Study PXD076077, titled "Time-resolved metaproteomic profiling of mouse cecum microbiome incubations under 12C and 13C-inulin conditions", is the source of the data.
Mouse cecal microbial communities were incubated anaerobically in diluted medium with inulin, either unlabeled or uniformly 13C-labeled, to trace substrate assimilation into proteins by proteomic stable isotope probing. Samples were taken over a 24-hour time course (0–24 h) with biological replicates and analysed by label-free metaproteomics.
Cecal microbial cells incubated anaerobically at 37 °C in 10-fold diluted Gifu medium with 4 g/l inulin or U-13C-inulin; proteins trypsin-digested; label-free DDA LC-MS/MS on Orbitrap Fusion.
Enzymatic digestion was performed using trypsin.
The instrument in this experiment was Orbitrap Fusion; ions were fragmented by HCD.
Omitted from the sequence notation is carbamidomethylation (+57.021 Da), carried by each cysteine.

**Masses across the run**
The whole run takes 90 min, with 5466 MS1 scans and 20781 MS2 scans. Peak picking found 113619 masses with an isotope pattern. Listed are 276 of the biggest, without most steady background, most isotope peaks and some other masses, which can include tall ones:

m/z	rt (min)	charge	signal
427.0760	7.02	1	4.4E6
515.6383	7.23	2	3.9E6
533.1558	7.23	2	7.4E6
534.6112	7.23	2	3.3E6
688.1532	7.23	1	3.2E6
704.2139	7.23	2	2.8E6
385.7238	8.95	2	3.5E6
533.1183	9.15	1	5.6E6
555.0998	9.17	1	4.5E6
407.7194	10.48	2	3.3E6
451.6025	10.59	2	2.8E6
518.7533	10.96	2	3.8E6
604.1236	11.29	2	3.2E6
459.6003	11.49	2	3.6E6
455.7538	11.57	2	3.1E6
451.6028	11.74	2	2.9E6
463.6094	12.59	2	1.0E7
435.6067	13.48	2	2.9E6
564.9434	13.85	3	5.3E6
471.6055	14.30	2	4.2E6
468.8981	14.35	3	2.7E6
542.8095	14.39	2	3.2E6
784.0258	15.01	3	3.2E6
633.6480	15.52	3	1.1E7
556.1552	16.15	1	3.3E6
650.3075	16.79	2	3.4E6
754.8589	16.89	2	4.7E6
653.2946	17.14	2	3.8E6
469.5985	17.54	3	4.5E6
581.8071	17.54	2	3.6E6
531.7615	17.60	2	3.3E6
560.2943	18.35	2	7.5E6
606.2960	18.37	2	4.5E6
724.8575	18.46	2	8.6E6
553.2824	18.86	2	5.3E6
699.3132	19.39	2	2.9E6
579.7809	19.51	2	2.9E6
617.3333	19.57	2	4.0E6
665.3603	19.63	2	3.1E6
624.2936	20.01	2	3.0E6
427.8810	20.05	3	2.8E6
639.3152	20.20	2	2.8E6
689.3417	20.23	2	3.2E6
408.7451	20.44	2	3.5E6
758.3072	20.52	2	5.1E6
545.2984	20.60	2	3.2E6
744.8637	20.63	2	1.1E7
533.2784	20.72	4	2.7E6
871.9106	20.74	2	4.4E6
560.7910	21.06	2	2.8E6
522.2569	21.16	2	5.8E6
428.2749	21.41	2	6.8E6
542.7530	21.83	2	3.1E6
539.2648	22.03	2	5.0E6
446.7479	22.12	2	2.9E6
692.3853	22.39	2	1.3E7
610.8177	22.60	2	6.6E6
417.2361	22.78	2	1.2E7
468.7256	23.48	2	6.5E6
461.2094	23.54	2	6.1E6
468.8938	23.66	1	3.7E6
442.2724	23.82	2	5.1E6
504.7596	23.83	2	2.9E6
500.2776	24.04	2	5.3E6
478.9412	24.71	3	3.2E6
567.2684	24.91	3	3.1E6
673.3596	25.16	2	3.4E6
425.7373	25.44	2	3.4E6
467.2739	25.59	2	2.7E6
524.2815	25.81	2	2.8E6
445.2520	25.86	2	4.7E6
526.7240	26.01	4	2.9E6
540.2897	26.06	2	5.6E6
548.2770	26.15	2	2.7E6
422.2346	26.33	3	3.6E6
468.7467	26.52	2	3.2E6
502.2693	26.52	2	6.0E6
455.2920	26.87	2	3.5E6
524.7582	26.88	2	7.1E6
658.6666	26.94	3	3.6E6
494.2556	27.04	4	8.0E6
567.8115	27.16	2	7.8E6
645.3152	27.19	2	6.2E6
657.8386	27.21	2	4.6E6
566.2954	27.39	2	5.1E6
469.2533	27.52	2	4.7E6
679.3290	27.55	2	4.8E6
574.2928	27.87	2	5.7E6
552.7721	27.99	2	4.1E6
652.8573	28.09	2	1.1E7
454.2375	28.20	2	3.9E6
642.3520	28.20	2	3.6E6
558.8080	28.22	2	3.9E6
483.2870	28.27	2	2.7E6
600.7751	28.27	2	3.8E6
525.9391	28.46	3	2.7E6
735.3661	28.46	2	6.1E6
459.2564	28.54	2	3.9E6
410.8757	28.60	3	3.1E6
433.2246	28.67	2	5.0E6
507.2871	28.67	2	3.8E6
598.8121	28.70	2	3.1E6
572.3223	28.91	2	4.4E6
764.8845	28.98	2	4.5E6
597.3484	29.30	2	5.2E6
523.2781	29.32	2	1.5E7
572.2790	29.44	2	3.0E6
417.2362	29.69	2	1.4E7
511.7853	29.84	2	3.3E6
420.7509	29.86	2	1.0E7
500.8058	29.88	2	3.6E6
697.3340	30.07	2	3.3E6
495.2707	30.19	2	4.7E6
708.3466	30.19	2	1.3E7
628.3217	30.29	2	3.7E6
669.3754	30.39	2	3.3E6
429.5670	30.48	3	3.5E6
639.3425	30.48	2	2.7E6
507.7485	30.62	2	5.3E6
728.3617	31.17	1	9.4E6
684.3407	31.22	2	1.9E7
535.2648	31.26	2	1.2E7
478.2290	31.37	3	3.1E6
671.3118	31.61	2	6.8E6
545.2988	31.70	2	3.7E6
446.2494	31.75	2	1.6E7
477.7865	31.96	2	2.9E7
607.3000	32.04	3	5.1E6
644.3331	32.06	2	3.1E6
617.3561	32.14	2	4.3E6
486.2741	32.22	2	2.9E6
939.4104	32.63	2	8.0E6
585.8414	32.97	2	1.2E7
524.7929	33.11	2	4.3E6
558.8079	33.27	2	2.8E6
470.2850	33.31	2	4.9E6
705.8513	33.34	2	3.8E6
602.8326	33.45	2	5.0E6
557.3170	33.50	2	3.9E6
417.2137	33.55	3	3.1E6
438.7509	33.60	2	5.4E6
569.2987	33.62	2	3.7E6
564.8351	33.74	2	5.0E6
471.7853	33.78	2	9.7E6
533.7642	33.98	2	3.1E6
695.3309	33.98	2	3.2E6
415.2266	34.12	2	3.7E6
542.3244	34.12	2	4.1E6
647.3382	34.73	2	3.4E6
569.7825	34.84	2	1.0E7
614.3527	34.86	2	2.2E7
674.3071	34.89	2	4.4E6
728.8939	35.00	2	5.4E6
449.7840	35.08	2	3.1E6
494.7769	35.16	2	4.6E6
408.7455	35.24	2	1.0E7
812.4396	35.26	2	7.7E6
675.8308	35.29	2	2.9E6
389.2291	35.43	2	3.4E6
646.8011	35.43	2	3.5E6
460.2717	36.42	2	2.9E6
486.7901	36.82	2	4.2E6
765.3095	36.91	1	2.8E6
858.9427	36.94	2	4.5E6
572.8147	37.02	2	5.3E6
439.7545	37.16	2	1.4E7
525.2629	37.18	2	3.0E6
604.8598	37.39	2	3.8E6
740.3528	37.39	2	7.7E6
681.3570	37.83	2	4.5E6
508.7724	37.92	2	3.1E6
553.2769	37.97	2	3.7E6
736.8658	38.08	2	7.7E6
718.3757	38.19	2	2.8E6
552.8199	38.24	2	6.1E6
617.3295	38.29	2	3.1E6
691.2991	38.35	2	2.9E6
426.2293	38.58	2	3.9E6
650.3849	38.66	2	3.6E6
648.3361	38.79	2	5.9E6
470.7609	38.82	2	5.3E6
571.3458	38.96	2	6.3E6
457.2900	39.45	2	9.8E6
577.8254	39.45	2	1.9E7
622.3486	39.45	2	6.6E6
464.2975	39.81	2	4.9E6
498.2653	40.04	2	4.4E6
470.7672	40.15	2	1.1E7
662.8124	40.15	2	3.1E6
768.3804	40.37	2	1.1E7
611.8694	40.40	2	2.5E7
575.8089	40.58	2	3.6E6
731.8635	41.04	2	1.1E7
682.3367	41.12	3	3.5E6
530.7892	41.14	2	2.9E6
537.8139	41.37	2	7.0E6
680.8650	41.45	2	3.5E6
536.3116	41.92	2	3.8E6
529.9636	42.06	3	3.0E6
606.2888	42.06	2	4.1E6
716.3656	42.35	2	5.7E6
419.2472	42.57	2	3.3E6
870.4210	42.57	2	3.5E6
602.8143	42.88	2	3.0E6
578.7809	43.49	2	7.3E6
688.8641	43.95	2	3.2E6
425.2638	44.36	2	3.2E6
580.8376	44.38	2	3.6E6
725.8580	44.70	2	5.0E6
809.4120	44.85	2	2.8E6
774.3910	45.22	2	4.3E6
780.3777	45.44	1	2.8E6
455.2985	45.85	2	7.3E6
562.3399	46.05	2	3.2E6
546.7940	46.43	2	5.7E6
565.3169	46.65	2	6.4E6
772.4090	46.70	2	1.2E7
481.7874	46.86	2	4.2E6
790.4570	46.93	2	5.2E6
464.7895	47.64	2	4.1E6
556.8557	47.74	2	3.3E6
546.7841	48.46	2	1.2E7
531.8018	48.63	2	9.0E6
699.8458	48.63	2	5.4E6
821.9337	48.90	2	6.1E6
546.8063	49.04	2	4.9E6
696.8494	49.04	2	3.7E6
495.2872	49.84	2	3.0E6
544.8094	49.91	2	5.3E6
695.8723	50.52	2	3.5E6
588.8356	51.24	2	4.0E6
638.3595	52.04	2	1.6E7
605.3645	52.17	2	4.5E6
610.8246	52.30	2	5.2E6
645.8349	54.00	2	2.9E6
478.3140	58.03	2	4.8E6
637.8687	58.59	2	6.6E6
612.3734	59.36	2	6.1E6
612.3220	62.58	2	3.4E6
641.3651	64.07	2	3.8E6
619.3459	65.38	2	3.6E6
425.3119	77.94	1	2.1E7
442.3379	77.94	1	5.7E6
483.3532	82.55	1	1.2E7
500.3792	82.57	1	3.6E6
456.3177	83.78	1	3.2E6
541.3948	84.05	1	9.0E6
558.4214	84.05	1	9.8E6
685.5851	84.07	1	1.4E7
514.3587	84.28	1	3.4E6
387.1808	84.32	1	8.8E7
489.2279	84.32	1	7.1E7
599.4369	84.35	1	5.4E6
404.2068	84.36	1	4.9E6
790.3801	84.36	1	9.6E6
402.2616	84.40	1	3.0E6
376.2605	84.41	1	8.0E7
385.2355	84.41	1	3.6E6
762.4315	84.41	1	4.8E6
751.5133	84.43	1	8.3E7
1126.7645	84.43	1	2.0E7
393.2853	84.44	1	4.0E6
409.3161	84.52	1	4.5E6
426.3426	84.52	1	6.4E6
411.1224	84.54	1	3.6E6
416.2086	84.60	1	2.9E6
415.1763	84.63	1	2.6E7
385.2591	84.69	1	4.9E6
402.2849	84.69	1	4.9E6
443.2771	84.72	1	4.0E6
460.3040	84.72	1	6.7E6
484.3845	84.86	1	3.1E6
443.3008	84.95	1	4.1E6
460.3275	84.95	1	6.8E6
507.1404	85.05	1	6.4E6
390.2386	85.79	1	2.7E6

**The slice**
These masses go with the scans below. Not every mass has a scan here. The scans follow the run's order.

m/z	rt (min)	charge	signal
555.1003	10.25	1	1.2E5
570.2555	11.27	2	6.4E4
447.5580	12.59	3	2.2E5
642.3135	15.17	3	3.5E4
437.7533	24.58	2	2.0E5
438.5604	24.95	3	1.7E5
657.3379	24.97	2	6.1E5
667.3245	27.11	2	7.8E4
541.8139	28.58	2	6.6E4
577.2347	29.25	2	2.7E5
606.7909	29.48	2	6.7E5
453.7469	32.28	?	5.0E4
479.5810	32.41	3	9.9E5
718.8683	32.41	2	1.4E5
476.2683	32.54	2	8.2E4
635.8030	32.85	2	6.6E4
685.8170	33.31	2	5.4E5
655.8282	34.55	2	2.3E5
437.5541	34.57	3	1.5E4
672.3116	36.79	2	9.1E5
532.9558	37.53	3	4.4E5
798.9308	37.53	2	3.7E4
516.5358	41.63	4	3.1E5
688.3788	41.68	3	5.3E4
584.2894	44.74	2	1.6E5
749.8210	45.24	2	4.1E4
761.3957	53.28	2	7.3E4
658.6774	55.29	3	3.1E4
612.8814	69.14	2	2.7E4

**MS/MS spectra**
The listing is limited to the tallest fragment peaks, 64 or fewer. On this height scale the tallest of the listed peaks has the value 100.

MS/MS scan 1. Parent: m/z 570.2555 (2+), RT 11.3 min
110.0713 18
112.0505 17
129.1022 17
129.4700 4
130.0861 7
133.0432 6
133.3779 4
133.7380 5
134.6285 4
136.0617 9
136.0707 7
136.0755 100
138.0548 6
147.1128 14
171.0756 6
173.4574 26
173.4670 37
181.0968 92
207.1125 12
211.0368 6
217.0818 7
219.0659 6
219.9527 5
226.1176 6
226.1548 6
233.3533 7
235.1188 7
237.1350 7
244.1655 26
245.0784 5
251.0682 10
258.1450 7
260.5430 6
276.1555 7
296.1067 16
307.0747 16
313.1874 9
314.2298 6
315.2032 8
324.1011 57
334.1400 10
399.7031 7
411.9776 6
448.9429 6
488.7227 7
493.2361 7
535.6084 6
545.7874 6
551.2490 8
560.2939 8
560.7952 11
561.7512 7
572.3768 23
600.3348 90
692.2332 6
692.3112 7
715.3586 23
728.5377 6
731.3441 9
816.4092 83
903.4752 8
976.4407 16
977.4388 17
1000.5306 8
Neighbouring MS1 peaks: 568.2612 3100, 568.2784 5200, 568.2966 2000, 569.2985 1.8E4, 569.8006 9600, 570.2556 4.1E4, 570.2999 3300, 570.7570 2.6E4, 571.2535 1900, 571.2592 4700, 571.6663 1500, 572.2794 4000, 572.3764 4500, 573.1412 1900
Best candidate: YCTDPSTAPK
Estimated probability: 99%
Marked peaks: y1-H2O = 129.1022, y1-NH3 = 130.0861, imm. C(cam) = 133.0432, imm. Y = 136.0755, y1 = 147.1128, TD internal = 217.0818, y2-H2O = 226.1548, y2 = 244.1655, a2 = 296.1067, y3 = 315.2032, b2 = 324.1011, y8-H2O 2+ = 399.7031, y9 2+ = 488.7227, y6 = 600.3348, y7 = 715.3586, y8 = 816.4092, y9 = 976.4407, y9 13C = 977.4388

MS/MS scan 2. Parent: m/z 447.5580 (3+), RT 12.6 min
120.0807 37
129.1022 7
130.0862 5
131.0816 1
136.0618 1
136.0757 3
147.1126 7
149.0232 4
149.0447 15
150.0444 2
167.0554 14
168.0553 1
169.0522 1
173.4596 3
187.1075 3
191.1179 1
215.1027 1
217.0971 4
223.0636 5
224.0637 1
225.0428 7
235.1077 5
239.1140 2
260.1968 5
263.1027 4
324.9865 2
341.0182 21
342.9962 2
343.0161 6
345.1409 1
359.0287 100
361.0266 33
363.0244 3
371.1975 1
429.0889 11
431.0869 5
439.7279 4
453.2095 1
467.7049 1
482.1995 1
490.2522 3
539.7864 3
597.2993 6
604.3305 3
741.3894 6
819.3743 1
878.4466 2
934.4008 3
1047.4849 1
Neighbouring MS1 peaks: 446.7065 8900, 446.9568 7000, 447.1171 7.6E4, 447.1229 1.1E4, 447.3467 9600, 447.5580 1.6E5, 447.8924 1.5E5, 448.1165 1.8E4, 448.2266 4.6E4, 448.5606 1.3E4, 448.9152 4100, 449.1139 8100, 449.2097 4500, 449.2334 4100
Best candidate: FDVTHHSQE[Methyl]VK
Estimated probability: 50%
Marked peaks: imm. F = 120.0807, y1-H2O = 129.1022, y1-NH3 = 130.0862, y1 = 147.1126, a2 = 235.1077, b2 = 263.1027, y6 2+ = 371.1975, y7 2+ = 439.7279, DVTH internal = 453.2095, y8 2+ = 490.2522, y9 2+ = 539.7864, y10 2+ = 597.2993, y5 = 604.3305, y6 = 741.3894, y7 = 878.4466

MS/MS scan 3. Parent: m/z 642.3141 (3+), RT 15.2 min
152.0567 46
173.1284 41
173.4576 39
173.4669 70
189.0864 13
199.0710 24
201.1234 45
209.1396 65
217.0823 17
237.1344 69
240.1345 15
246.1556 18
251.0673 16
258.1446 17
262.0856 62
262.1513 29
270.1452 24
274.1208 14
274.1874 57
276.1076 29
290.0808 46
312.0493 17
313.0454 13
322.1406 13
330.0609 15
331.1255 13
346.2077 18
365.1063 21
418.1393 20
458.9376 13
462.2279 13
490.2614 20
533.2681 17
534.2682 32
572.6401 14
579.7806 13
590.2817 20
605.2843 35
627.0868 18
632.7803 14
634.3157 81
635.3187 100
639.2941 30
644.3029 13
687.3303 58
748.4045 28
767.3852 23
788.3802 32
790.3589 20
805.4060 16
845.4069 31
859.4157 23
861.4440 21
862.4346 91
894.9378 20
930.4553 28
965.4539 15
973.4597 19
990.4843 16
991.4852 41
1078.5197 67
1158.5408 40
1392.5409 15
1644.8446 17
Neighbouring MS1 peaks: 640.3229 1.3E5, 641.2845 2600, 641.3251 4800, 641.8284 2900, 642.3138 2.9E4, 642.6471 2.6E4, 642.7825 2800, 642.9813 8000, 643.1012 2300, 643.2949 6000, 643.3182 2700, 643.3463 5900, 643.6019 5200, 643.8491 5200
Best candidate: HVLCEKPMAATPEDAQK
Estimated probability: 99%
Marked peaks: a2 = 209.1396, b2 = 237.1344, y2-NH3 = 258.1446, ATP internal = 270.1452, MAA internal = 274.1208, y3 = 346.2077, y11 2+ = 579.7806, y5 = 590.2817, y12-NH3 2+ = 635.3187, b5 = 639.2941, y6 = 687.3303, b6 = 767.3852, y7 = 788.3802, b14 2+ = 790.3589, y8 = 859.4157, y9 = 930.4553, y11 = 1158.5408

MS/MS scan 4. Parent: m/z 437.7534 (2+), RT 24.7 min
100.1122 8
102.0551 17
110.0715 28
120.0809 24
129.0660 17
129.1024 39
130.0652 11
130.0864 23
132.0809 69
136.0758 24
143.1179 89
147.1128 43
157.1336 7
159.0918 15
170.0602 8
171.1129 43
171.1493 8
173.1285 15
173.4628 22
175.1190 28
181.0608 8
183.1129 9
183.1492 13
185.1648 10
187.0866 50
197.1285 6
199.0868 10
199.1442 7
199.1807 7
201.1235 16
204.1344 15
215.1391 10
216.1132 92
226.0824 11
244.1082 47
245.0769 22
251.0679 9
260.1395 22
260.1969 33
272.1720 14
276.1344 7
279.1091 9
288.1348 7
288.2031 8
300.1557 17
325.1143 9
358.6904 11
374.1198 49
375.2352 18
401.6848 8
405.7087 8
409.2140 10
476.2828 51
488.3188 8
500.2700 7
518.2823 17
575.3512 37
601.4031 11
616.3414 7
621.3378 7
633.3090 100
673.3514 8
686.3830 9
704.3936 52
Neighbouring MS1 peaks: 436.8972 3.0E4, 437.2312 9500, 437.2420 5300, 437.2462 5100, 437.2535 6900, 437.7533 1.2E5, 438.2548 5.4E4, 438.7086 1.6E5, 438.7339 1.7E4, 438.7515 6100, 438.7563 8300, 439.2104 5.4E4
Best candidate: GLEVTSIR
Estimated probability: 99%
Marked peaks: imm. E = 102.0551, a2 = 143.1179, b2 = 171.1129, y1 = 175.1190, y2 = 288.2031, b3 = 300.1557, y3 = 375.2352, y4 = 476.2828, b5 = 500.2700, y5 = 575.3512, y6-H2O = 686.3830, y6 = 704.3936

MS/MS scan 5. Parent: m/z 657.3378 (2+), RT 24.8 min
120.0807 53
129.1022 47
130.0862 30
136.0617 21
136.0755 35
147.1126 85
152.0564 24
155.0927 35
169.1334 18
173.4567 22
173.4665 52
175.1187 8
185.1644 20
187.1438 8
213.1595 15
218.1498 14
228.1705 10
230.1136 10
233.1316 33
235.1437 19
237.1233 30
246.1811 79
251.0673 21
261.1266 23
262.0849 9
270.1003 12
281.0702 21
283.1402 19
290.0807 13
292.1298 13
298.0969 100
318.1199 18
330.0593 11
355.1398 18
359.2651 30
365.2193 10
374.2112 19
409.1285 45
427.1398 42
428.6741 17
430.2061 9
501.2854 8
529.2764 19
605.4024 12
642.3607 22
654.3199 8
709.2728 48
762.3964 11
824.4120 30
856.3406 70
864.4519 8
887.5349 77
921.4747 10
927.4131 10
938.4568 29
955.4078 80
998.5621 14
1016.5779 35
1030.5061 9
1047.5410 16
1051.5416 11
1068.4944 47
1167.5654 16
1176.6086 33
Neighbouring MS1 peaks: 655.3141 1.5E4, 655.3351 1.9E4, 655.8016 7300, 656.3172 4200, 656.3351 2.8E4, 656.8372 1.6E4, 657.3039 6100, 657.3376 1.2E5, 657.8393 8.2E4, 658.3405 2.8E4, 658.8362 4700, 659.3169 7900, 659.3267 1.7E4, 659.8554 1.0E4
Best candidate: HCEPGQFVIVK
Estimated probability: 99%
Marked peaks: imm. F = 120.0807, y1-H2O = 129.1022, y1-NH3 = 130.0862, y1 = 147.1126, VI-CO internal = 185.1644, VI internal = 213.1595, y2-H2O = 228.1705, y2 = 246.1811, CE-CO internal = 262.0849, a2 = 270.1003, PGQ internal = 283.1402, CE internal = 290.0807, b2 = 298.0969, b6 2+ = 355.1398, y3 = 359.2651, b3-H2O = 409.1285, b3 = 427.1398, b7 2+ = 428.6741, PGQF internal = 430.2061, PGQFV internal = 529.2764, y5 = 605.4024, PGQFVI internal = 642.3607, b6 = 709.2728, b7 = 856.3406, y8 = 887.5349, a8 = 927.4131, b8 = 955.4078, y9-H2O = 998.5621, y9 = 1016.5779, b9 = 1068.4944, b10 = 1167.5654, y10 = 1176.6086

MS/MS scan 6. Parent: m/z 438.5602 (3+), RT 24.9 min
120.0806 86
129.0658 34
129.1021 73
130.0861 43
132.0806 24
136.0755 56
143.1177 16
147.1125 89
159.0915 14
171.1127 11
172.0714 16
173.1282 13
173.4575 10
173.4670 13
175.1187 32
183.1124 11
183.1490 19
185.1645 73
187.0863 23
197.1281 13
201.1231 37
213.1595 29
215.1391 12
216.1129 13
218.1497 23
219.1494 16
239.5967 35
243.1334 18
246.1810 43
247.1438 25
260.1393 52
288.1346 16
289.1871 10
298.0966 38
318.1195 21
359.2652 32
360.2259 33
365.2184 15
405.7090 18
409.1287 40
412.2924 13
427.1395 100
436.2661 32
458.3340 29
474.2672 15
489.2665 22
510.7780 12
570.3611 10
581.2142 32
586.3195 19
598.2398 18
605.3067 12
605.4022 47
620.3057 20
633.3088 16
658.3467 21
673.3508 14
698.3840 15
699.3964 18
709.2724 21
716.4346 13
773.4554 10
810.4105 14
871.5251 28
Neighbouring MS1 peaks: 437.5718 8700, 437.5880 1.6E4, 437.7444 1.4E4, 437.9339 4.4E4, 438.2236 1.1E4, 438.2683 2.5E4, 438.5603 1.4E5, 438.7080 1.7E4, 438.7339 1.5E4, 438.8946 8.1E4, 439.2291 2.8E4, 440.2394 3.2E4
The same neutral mass as scan 5, in a different charge state and at about the same time. The peaks in common include that scan's b2, b3, b6, y1, y2, y3 and y5.
Best candidate: HCEPGQFVIVK
Estimated probability: 99%
Marked peaks: imm. F = 120.0806, y1-H2O = 129.1021, y1-NH3 = 130.0861, y1 = 147.1125, y2 = 246.1810, b2 = 298.0966, y3 = 359.2652, FVI internal = 360.2259, b3-H2O = 409.1287, b3 = 427.1395, y4 = 458.3340, b5 = 581.2142, y5 = 605.4022, b6 = 709.2724, y6-NH3 = 716.4346, y7-NH3 = 773.4554

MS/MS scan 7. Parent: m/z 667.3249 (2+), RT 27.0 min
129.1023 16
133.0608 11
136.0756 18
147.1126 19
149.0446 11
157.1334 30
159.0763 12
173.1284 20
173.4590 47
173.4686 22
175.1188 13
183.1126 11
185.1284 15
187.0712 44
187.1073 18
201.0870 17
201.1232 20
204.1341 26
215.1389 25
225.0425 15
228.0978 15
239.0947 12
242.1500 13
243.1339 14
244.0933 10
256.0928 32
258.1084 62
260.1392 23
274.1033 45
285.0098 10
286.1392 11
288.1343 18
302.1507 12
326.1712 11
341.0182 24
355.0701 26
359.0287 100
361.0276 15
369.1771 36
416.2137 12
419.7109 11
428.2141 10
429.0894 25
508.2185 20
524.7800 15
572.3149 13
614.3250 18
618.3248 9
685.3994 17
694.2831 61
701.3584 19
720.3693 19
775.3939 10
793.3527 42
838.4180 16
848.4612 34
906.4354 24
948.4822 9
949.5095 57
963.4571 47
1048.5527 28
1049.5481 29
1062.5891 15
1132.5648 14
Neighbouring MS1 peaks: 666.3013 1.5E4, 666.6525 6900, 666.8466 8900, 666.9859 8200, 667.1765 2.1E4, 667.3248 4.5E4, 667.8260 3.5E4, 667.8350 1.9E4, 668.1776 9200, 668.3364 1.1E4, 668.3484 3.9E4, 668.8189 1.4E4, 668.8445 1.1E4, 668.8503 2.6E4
Best candidate: GEALGIVGESGCGK
Estimated probability: 99%
Marked peaks: y1-H2O = 129.1023, y1 = 147.1126, a2 = 159.0763, b2 = 187.0712, y2-NH3 = 187.1073, y2 = 204.1341, ALG internal = 242.1500, GES-H2O internal = 256.0928, b3 = 258.1084, GES internal = 274.1033, VGE internal = 286.1392, b5 = 428.2141, y5 = 508.2185, y7 = 694.2831, y8 = 793.3527, y9 = 906.4354, y10 = 963.4571

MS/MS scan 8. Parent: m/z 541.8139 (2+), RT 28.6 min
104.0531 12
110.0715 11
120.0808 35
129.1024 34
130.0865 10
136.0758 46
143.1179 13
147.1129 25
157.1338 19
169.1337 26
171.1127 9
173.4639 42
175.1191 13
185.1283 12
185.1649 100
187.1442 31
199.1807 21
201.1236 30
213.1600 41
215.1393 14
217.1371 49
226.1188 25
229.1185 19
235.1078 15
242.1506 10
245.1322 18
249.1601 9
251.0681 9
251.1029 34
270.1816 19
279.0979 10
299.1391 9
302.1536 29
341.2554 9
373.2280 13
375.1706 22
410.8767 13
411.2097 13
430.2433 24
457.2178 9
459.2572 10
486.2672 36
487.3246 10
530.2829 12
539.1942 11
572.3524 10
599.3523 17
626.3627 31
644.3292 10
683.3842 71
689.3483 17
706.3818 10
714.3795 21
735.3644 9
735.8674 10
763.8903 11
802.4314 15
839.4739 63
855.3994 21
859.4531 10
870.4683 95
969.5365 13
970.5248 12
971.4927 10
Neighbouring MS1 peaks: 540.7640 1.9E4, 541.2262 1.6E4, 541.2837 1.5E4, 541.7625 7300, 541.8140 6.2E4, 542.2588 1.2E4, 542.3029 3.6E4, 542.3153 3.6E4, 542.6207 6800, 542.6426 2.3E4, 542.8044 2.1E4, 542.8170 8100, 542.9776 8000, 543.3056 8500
Best candidate: IVGVDLPQNK
Estimated probability: 98%
Marked peaks: y1-H2O = 129.1024, y1-NH3 = 130.0865, y1 = 147.1129, a2 = 185.1649, b2 = 213.1600, b3 = 270.1816, y4 = 486.2672, y5 = 599.3523, y6 = 714.3795, y8 = 870.4683, y9 = 969.5365

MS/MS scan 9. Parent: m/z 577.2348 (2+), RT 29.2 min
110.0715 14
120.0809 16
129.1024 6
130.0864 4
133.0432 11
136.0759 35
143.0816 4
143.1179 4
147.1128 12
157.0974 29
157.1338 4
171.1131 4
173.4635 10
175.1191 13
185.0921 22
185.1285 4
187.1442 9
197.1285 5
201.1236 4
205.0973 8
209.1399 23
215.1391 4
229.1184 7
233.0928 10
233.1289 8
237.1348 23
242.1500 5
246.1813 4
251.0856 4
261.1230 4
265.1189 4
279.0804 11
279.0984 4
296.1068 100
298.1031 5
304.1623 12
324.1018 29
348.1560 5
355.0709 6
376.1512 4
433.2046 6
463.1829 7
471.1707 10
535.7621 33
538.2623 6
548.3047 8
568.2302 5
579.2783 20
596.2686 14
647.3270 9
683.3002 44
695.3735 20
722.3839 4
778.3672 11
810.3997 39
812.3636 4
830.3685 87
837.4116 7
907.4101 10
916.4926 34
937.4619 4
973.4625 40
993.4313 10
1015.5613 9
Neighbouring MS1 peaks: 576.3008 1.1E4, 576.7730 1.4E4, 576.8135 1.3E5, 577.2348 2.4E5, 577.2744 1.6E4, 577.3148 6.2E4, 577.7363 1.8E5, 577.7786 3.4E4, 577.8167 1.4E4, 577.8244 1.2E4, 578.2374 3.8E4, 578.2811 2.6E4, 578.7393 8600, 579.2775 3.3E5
Best candidate: CYFSYEER
Estimated probability: 99%
Marked peaks: imm. F = 120.0809, a1 = 133.0432, imm. Y = 136.0759, y1 = 175.1191, a2 = 296.1068, y2 = 304.1623, b2 = 324.1018, y3 = 433.2046, b3 = 471.1707, precursor-H2O 2+ = 568.2302, y4 = 596.2686, y5 = 683.3002, y6-H2O = 812.3636, y6 = 830.3685, y7 = 993.4313

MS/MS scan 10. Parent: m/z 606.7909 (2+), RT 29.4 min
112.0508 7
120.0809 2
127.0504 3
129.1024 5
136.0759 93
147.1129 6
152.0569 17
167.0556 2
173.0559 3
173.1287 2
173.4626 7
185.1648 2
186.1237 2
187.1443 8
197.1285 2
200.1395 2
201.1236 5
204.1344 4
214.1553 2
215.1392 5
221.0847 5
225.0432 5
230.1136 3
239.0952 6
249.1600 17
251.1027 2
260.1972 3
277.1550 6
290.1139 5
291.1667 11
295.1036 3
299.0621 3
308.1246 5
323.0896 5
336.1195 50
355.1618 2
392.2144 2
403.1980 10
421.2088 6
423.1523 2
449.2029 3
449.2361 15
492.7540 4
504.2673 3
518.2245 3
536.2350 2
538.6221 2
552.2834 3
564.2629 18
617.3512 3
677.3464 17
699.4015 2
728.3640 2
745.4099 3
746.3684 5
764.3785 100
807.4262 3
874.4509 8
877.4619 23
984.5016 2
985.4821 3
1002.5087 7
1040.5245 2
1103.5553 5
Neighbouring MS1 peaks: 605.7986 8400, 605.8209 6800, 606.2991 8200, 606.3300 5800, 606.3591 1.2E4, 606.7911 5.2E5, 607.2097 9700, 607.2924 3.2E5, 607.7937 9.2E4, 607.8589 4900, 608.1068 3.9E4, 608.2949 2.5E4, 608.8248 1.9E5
Best candidate: unidentified

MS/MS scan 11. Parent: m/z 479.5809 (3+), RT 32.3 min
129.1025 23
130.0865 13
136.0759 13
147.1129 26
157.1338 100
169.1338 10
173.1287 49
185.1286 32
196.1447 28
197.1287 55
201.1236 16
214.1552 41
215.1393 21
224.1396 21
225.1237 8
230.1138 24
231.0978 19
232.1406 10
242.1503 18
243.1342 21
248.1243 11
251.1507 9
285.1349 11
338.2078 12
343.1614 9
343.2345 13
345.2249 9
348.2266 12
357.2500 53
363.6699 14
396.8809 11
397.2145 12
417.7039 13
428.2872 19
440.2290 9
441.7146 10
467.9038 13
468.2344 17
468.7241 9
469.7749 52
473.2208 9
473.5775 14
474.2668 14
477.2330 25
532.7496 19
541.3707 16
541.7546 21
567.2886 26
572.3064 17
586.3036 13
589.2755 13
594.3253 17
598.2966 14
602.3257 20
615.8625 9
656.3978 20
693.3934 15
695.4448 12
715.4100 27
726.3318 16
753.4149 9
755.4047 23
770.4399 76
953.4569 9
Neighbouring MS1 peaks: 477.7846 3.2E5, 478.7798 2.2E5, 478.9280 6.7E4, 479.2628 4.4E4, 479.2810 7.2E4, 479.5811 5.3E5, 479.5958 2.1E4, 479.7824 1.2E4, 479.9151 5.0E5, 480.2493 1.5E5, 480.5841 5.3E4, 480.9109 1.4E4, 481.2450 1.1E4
Best candidate: QLLEAGVHFGHQT
Estimated probability: 99%
Marked peaks: a2 = 214.1552, b2-H2O = 224.1396, b2-NH3 = 225.1237, y2-H2O = 230.1138, y2-NH3 = 231.0978, b2 = 242.1503, y2 = 248.1243, b3-NH3 = 338.2078, y6 2+ = 363.6699, y8 2+ = 441.7146, y9-NH3 2+ = 468.7241, precursor-H2O 3+ = 473.5775, y9 2+ = 477.2330, y10-H2O 2+ = 532.7496, y10 2+ = 541.7546, b11-H2O 2+ = 586.3036, y5 = 589.2755, b6-H2O = 594.3253, y11 2+ = 598.2966, b7-H2O = 693.3934, y6 = 726.3318, y9 = 953.4569

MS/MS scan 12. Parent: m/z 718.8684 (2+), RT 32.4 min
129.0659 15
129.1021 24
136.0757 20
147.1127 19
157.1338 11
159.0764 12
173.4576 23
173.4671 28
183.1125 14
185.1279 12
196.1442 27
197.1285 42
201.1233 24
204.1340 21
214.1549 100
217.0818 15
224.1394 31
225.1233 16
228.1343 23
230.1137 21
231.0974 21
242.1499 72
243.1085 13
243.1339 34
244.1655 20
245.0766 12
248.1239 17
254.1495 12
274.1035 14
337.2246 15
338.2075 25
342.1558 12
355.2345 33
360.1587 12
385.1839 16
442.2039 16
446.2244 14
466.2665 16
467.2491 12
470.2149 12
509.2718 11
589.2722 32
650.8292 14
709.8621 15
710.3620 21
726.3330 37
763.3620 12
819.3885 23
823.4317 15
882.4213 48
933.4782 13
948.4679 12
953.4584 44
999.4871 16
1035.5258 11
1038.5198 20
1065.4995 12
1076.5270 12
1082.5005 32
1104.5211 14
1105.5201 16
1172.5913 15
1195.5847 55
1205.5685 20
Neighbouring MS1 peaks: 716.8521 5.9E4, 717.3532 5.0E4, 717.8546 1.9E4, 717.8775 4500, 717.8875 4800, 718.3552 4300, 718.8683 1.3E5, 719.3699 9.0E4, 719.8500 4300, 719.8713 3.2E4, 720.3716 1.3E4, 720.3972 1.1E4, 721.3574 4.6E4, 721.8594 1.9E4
The same neutral mass as scan 11, in a different charge state and at about the same time. The peaks in common include scan 11's b2, y2, y5, y6 and y9.
Best candidate: QLLEAGVHFGHQT
Estimated probability: 99%
Marked peaks: AG internal = 129.0659, a2 = 214.1549, b2-H2O = 224.1394, b2-NH3 = 225.1233, AGV internal = 228.1343, y2-H2O = 230.1137, y2-NH3 = 231.0974, b2 = 242.1499, LE internal = 243.1339, y2 = 248.1239, b3-H2O = 337.2246, b3-NH3 = 338.2075, HFG internal = 342.1558, b3 = 355.2345, y3 = 385.1839, y4 = 442.2039, b4-H2O = 466.2665, b4-NH3 = 467.2491, FGHQ internal = 470.2149, y5 = 589.2722, b12-NH3 2+ = 650.8292, precursor-H2O 2+ = 709.8621, precursor-H2O 2+ 13C = 710.3620, y6 = 726.3330, y8 = 882.4213, y9 = 953.4584, b10-NH3 = 1035.5258, y10 = 1082.5005, b11-NH3 = 1172.5913, y11 = 1195.5847

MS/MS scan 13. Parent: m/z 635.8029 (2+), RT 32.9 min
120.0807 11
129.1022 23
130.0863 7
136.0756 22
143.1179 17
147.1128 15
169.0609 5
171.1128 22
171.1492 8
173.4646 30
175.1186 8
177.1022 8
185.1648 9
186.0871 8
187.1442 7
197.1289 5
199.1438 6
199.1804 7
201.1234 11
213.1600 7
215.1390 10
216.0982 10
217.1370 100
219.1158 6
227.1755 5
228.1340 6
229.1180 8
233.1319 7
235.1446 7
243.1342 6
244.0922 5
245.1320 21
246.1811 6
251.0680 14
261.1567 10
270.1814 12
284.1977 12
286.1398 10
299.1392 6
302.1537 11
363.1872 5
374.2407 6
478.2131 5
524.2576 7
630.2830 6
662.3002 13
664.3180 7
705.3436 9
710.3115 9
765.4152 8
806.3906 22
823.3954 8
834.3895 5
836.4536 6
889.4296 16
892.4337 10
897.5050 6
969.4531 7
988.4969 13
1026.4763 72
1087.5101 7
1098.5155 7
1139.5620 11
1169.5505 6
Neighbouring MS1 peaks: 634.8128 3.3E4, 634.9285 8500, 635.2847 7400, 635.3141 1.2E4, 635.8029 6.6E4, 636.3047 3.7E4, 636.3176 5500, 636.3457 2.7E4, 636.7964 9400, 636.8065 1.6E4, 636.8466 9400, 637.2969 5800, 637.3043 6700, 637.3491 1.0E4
Best candidate: MLGYTNLDSEK
Estimated probability: 99%
Marked peaks: y1-H2O = 129.1022, y1-NH3 = 130.0863, imm. Y = 136.0756, LG-CO internal = 143.1179, y1 = 147.1128, LG internal = 171.1128, LD-CO internal = 201.1234, TN internal = 216.0982, a2 = 217.1370, NL internal = 228.1340, LD internal = 229.1180, b2 = 245.1320, b3 = 302.1537, y3 = 363.1872, y4 = 478.2131, b6-H2O = 662.3002, y6 = 705.3436, y7 = 806.3906, y8 = 969.4531, y9 = 1026.4763, y10 = 1139.5620

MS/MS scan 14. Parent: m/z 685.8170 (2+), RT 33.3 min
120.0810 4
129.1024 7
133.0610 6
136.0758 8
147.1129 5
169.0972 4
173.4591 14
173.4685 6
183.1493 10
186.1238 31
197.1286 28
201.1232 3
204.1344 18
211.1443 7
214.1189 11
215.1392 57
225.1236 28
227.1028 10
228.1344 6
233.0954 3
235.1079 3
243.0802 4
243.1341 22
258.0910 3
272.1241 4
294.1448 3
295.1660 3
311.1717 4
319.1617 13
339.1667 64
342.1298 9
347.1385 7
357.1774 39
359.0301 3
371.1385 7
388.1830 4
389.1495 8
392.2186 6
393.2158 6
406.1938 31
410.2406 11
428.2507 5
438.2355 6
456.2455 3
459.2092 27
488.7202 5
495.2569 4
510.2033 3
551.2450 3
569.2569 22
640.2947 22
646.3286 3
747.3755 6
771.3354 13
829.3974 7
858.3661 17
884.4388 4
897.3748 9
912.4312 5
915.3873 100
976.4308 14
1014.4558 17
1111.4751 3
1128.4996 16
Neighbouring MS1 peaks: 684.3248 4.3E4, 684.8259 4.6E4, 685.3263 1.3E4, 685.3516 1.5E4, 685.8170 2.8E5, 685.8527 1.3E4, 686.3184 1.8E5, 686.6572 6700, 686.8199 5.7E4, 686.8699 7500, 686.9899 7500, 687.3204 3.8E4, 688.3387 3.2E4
Best candidate: ELNVGSMAYSDGK
Estimated probability: 99%
Marked peaks: y1-H2O = 129.1024, imm. Y = 136.0758, y1 = 147.1129, y2-H2O = 186.1238, y2 = 204.1344, NV internal = 214.1189, a2 = 215.1392, b2-H2O = 225.1236, LN internal = 228.1344, AY internal = 235.1079, b2 = 243.1341, y3 = 319.1617, b3-H2O = 339.1667, GSMA internal = 347.1385, b3 = 357.1774, y4-H2O = 388.1830, y4 = 406.1938, a4 = 428.2507, b4-H2O = 438.2355, b4 = 456.2455, b5-H2O = 495.2569, y5-H2O = 551.2450, y5 = 569.2569, y6 = 640.2947, y7 = 771.3354, y8 = 858.3661, y9-H2O = 897.3748, y9 = 915.3873, y10 = 1014.4558, y11-NH3 = 1111.4751, y11 = 1128.4996

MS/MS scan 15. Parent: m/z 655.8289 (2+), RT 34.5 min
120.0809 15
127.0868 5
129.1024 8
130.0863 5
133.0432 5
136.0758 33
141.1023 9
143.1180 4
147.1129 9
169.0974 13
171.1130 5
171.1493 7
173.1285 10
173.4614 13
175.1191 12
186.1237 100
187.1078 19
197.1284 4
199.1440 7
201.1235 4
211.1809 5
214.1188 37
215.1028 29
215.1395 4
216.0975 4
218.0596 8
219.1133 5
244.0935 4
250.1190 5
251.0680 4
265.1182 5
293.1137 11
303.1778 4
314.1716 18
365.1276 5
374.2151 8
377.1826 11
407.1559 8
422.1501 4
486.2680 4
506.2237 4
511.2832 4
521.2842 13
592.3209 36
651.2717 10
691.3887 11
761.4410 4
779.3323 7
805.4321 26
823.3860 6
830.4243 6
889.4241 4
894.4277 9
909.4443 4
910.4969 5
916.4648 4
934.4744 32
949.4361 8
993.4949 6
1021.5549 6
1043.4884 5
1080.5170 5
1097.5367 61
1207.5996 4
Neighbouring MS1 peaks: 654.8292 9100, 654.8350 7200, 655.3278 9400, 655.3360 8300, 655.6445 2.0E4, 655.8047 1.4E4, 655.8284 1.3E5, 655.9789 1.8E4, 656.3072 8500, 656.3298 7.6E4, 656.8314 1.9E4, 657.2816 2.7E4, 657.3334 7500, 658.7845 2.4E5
Best candidate: NVYENVAFAQR
Estimated probability: 99%
Marked peaks: imm. F = 120.0809, imm. Y = 136.0758, VA-CO internal = 143.1180, VA internal = 171.1130, y1 = 175.1191, a2 = 186.1237, b2 = 214.1188, EN-CO internal = 216.0975, AF internal = 219.1133, EN internal = 244.0935, YE-CO internal = 265.1182, YE internal = 293.1137, y2 = 303.1778, y3 = 374.2151, b3 = 377.1826, YEN internal = 407.1559, b4 = 506.2237, y4 = 521.2842, y5 = 592.3209, y6 = 691.3887, y7 = 805.4321, y8-H2O = 916.4648, y8 = 934.4744, y9-NH3 = 1080.5170, y9 = 1097.5367

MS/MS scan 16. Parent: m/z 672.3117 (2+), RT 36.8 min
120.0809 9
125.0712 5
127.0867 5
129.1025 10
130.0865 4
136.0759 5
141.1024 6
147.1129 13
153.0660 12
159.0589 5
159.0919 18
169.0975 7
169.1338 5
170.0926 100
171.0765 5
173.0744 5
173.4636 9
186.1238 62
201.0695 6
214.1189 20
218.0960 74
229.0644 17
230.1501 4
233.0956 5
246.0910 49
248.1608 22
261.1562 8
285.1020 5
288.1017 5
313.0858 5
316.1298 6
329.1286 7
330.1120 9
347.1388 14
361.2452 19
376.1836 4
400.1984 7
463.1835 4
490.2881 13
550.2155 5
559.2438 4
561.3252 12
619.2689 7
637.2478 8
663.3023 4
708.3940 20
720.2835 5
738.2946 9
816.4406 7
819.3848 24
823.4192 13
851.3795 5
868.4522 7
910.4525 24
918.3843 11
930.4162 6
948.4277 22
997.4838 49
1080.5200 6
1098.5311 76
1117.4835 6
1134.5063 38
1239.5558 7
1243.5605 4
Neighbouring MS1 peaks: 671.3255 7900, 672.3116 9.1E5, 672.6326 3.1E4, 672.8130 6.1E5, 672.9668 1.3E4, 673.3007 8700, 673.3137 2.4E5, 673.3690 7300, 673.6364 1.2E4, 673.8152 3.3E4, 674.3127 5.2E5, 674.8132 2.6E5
Best candidate: NMTSSDFAEITK
Estimated probability: 99%
Marked peaks: imm. F = 120.0809, y1-H2O = 129.1025, y1-NH3 = 130.0865, y1 = 147.1129, a2 = 218.0960, b2-NH3 = 229.0644, y2-H2O = 230.1501, MT internal = 233.0956, b2 = 246.0910, y2 = 248.1608, b3-H2O = 329.1286, b3-NH3 = 330.1120, b3 = 347.1388, y3 = 361.2452, DFAE internal = 463.1835, y4 = 490.2881, y5 = 561.3252, precursor-H2O 2+ = 663.3023, y6 = 708.3940, y7 = 823.4192, y8 = 910.4525, y9 = 997.4838, y10-H2O = 1080.5200, y10 = 1098.5311

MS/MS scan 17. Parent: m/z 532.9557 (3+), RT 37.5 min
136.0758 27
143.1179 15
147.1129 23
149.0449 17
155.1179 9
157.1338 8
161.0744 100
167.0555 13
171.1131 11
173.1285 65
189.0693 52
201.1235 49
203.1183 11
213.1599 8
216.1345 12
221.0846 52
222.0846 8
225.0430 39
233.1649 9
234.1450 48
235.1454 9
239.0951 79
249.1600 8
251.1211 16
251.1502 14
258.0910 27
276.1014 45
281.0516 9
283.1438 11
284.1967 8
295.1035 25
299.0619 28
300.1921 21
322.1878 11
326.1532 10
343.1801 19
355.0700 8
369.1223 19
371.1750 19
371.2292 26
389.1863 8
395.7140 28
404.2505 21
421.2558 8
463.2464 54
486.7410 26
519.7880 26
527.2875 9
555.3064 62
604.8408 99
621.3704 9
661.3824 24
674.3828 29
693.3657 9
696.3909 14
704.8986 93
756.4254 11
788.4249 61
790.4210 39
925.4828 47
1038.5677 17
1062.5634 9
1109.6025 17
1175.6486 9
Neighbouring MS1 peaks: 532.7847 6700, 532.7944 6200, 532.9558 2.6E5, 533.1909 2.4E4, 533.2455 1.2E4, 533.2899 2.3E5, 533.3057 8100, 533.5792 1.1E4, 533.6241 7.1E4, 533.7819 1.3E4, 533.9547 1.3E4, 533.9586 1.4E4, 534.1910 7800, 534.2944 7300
Best candidate: GMSLVALHNGGGVGISK
Estimated probability: 99%
Marked peaks: VA-CO internal = 143.1179, y1 = 147.1129, a2 = 161.0744, VA internal = 171.1131, SL-CO internal = 173.1285, b2 = 189.0693, SL internal = 201.1235, LV internal = 213.1599, y2-H2O = 216.1345, y2 = 234.1450, LH internal = 251.1502, b3-H2O = 258.0910, b3 = 276.1014, LVA internal = 284.1967, SLV internal = 300.1921, ALH internal = 322.1878, b4-H2O = 371.1750, SLVA internal = 371.2292, b4 = 389.1863, y4 = 404.2505, VALH internal = 421.2558, y10 2+ = 463.2464, y11 2+ = 519.7880, y12 2+ = 555.3064, y13 2+ = 604.8408, y14 2+ = 661.3824, y8 = 674.3828, y15-NH3 2+ = 696.3909, y15 2+ = 704.8986, y9 = 788.4249, y10 = 925.4828, y11 = 1038.5677, y12 = 1109.6025

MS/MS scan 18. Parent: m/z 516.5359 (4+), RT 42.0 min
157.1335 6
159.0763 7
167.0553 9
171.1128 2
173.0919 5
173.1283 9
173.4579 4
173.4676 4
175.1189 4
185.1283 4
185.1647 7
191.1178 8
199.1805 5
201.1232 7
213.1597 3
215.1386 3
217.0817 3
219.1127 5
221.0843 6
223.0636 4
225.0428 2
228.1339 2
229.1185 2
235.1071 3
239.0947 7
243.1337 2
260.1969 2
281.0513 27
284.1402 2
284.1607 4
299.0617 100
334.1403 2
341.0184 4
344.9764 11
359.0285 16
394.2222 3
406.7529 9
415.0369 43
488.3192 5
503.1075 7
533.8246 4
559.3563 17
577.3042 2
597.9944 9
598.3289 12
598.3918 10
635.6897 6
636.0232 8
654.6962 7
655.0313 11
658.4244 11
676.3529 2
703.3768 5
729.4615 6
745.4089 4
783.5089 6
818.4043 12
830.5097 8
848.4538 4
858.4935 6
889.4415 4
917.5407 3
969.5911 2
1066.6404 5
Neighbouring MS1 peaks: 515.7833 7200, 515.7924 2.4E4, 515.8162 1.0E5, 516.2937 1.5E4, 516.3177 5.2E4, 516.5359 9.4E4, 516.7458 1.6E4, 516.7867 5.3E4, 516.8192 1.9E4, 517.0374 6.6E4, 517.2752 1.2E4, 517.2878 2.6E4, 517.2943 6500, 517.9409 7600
Best candidate: TGIGRPGPCTPWGKPALGLK
Estimated probability: 90%
Marked peaks: b2 = 159.0763, y2 = 260.1969, y10 2+ = 533.8246, y17 3+ = 597.9944, y17 3+ 13C = 598.3289, y6 = 598.3918, y18 3+ = 635.6897, y18 3+ 13C = 636.0232, y19 3+ = 654.6962, y19 3+ 13C = 655.0313, y8 = 783.5089, y9 = 969.5911, y10 = 1066.6404

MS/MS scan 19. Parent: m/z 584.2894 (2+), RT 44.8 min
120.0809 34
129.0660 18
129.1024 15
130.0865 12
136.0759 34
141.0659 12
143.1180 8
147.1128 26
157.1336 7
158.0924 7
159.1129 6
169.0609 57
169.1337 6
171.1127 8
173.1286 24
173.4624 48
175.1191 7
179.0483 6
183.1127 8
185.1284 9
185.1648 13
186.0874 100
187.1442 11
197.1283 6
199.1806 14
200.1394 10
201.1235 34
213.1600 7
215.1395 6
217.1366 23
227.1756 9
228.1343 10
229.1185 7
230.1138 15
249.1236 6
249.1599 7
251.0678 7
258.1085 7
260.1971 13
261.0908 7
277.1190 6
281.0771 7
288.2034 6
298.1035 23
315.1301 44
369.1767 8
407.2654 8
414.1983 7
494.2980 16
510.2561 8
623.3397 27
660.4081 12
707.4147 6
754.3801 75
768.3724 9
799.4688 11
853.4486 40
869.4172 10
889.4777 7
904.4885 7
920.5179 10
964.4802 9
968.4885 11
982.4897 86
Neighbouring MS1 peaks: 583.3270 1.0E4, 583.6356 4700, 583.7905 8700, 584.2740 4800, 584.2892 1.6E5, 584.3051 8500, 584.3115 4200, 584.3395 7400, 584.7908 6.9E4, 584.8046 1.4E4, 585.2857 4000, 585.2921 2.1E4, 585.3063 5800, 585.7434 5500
Best candidate: GQEVMESFLK
Estimated probability: 99%
Marked peaks: imm. F = 120.0809, y1-H2O = 129.1024, y1-NH3 = 130.0865, y1 = 147.1128, a2 = 158.0924, b2-NH3 = 169.0609, b2 = 186.0874, EV-CO internal = 201.1235, EV internal = 229.1185, QE-CO internal = 230.1138, QE internal = 258.1085, y2 = 260.1971, ME internal = 261.0908, b3-NH3 = 298.1035, b3 = 315.1301, y6-NH3 2+ = 369.1767, y3 = 407.2654, b4 = 414.1983, y4 = 494.2980, y5 = 623.3397, y6 = 754.3801, y7 = 853.4486, y8-H2O = 964.4802, y8 = 982.4897

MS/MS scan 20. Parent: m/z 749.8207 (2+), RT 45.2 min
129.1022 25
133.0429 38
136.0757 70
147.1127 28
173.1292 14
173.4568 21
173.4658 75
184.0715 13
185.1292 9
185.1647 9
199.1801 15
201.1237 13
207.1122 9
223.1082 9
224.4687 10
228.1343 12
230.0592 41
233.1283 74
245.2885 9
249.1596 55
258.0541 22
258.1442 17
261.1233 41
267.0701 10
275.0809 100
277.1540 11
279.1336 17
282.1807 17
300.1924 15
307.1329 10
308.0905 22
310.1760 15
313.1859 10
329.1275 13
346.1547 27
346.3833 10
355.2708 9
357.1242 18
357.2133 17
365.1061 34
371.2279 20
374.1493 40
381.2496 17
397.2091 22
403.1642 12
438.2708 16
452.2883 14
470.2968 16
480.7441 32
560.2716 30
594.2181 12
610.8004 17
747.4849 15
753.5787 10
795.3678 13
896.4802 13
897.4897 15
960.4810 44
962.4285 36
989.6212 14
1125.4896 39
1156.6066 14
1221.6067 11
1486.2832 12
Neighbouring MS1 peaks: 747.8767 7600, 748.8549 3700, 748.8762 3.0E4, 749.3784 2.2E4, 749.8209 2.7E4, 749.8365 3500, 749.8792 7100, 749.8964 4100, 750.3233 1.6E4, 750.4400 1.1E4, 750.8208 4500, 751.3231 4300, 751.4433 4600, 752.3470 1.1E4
Best candidate: CNVYCEIYSYK
Estimated probability: 99%
Marked peaks: y1-H2O = 129.1022, a1 = 133.0429, imm. Y = 136.0757, y1 = 147.1127, b2-NH3 = 258.0541, b2 = 275.0809, y2 = 310.1760, a3 = 346.1547, b3-NH3 = 357.1242, b3 = 374.1493, y3 = 397.2091, CEI internal = 403.1642, y4 = 560.2716, y7 = 962.4285, y8 = 1125.4896

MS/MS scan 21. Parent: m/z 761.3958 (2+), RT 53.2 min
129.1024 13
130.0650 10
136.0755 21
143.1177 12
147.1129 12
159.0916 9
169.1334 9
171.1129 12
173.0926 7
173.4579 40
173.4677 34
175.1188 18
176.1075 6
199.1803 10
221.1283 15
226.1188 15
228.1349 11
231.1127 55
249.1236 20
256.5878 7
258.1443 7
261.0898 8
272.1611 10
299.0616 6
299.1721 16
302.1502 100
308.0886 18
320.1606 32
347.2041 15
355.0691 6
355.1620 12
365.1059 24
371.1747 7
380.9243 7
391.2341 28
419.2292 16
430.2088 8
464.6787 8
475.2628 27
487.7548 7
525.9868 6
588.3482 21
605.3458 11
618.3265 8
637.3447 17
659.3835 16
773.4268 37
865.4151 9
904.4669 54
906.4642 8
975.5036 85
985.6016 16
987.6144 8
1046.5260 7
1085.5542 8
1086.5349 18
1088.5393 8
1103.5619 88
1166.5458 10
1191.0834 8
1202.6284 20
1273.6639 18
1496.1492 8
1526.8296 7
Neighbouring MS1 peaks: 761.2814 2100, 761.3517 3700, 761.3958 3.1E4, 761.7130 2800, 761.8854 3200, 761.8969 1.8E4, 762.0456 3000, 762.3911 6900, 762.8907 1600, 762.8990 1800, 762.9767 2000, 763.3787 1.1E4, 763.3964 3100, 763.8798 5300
Best candidate: FTAVQAMNAIQATR
Estimated probability: 99%
Marked peaks: AV-CO internal = 143.1177, AV internal = 171.1129, TA internal = 173.0926, y1 = 175.1188, a2 = 221.1283, VQ internal = 228.1349, b2-H2O = 231.1127, b2 = 249.1236, TAV internal = 272.1611, AVQ internal = 299.1721, b3-H2O = 302.1502, b3 = 320.1606, y3 = 347.2041, a4 = 391.2341, b4 = 419.2292, VQAM internal = 430.2088, y4 = 475.2628, y5 = 588.3482, b6 = 618.3265, y6 = 659.3835, y7 = 773.4268, y8 = 904.4669, y9 = 975.5036, y10-H2O = 1085.5542, y10-NH3 = 1086.5349, y10 = 1103.5619, y11 = 1202.6284, y12 = 1273.6639

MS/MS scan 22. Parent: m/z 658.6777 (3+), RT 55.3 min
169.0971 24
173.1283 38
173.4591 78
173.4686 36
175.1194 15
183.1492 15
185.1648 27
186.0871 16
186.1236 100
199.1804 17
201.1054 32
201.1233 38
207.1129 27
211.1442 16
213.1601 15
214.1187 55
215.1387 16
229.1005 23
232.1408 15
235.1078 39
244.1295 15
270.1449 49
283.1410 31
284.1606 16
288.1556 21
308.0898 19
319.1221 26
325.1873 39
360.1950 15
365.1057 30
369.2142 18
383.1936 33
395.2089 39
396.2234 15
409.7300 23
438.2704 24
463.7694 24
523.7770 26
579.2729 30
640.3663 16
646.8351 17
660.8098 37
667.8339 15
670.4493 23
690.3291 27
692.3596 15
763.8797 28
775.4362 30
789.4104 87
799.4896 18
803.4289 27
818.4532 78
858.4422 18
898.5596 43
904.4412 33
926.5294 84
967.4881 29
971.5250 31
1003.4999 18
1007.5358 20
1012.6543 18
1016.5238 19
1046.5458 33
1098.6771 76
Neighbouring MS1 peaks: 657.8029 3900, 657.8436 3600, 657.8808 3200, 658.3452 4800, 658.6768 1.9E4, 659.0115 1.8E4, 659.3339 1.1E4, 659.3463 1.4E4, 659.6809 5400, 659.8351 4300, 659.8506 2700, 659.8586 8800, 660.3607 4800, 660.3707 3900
Best candidate: IVEQGIYPAVDPLESTSR
Estimated probability: 99%
Marked peaks: y1 = 175.1194, a2 = 185.1648, b2 = 213.1601, y7 2+ = 395.2089, y5 = 579.2729, b6 = 640.3663, y12 2+ = 667.8339, y6 = 692.3596, a7 = 775.4362, y7 = 789.4104, b7 = 803.4289, y8 = 904.4412, b9 = 971.5250, y9 = 1003.4999

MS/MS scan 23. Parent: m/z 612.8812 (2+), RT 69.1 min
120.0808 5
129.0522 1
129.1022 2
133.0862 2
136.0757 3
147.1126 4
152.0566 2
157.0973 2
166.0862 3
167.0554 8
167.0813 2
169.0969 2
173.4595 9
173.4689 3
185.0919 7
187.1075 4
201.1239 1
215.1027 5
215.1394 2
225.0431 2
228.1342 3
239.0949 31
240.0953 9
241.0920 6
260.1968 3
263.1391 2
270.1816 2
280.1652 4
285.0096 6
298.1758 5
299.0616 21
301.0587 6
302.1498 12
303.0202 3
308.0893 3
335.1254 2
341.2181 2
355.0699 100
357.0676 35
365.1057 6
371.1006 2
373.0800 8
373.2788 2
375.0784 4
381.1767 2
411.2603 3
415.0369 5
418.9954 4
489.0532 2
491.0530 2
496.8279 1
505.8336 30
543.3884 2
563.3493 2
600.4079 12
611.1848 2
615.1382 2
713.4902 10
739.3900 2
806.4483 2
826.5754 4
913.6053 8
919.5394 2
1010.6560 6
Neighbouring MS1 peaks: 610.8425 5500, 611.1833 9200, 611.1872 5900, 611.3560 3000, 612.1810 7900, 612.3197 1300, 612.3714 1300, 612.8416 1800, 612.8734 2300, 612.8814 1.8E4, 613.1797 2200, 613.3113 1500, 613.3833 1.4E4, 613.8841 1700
Best candidate: VDPSILGGIILK
Estimated probability: 99%
Marked peaks: y1-H2O = 129.1022, y1 = 147.1126, a2 = 187.1075, b2 = 215.1027, LGG internal = 228.1342, y2 = 260.1968, PSI-H2O internal = 280.1652, PSI internal = 298.1758, ILGG internal = 341.2181, y3 = 373.2788, b4-H2O = 381.1767, PSIL internal = 411.2603, y10-H2O 2+ = 496.8279, y10 2+ = 505.8336, y5 = 543.3884, y11 2+ = 563.3493, y6 = 600.4079, y7 = 713.4902, b8 = 739.3900, y8 = 826.5754, y9 = 913.6053, y10 = 1010.6560

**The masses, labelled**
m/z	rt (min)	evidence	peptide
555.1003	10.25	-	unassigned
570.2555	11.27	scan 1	YCTDPSTAPK
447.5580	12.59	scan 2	FDVTHHSQE[Methyl]VK (uncertain)
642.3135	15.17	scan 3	HVLCEKPMAATPEDAQK
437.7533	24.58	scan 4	GLEVTSIR
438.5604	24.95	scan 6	HCEPGQFVIVK
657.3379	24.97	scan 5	HCEPGQFVIVK
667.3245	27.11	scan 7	GEALGIVGESGCGK
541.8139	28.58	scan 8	IVGVDLPQNK
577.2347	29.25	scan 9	CYFSYEER
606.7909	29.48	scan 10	unassigned
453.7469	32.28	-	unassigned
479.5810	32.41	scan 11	QLLEAGVHFGHQT
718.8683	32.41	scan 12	QLLEAGVHFGHQT
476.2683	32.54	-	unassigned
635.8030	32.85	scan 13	MLGYTNLDSEK
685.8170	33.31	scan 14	ELNVGSMAYSDGK
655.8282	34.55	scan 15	NVYENVAFAQR
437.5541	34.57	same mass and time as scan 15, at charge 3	NVYENVAFAQR
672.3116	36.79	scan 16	NMTSSDFAEITK
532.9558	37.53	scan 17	GMSLVALHNGGGVGISK
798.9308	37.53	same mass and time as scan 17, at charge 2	GMSLVALHNGGGVGISK
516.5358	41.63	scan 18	TGIGRPGPCTPWGKPALGLK
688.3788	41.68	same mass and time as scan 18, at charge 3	TGIGRPGPCTPWGKPALGLK
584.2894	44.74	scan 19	GQEVMESFLK
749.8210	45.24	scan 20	CNVYCEIYSYK
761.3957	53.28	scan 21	FTAVQAMNAIQATR
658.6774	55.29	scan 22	IVEQGIYPAVDPLESTSR
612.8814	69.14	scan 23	VDPSILGGIILK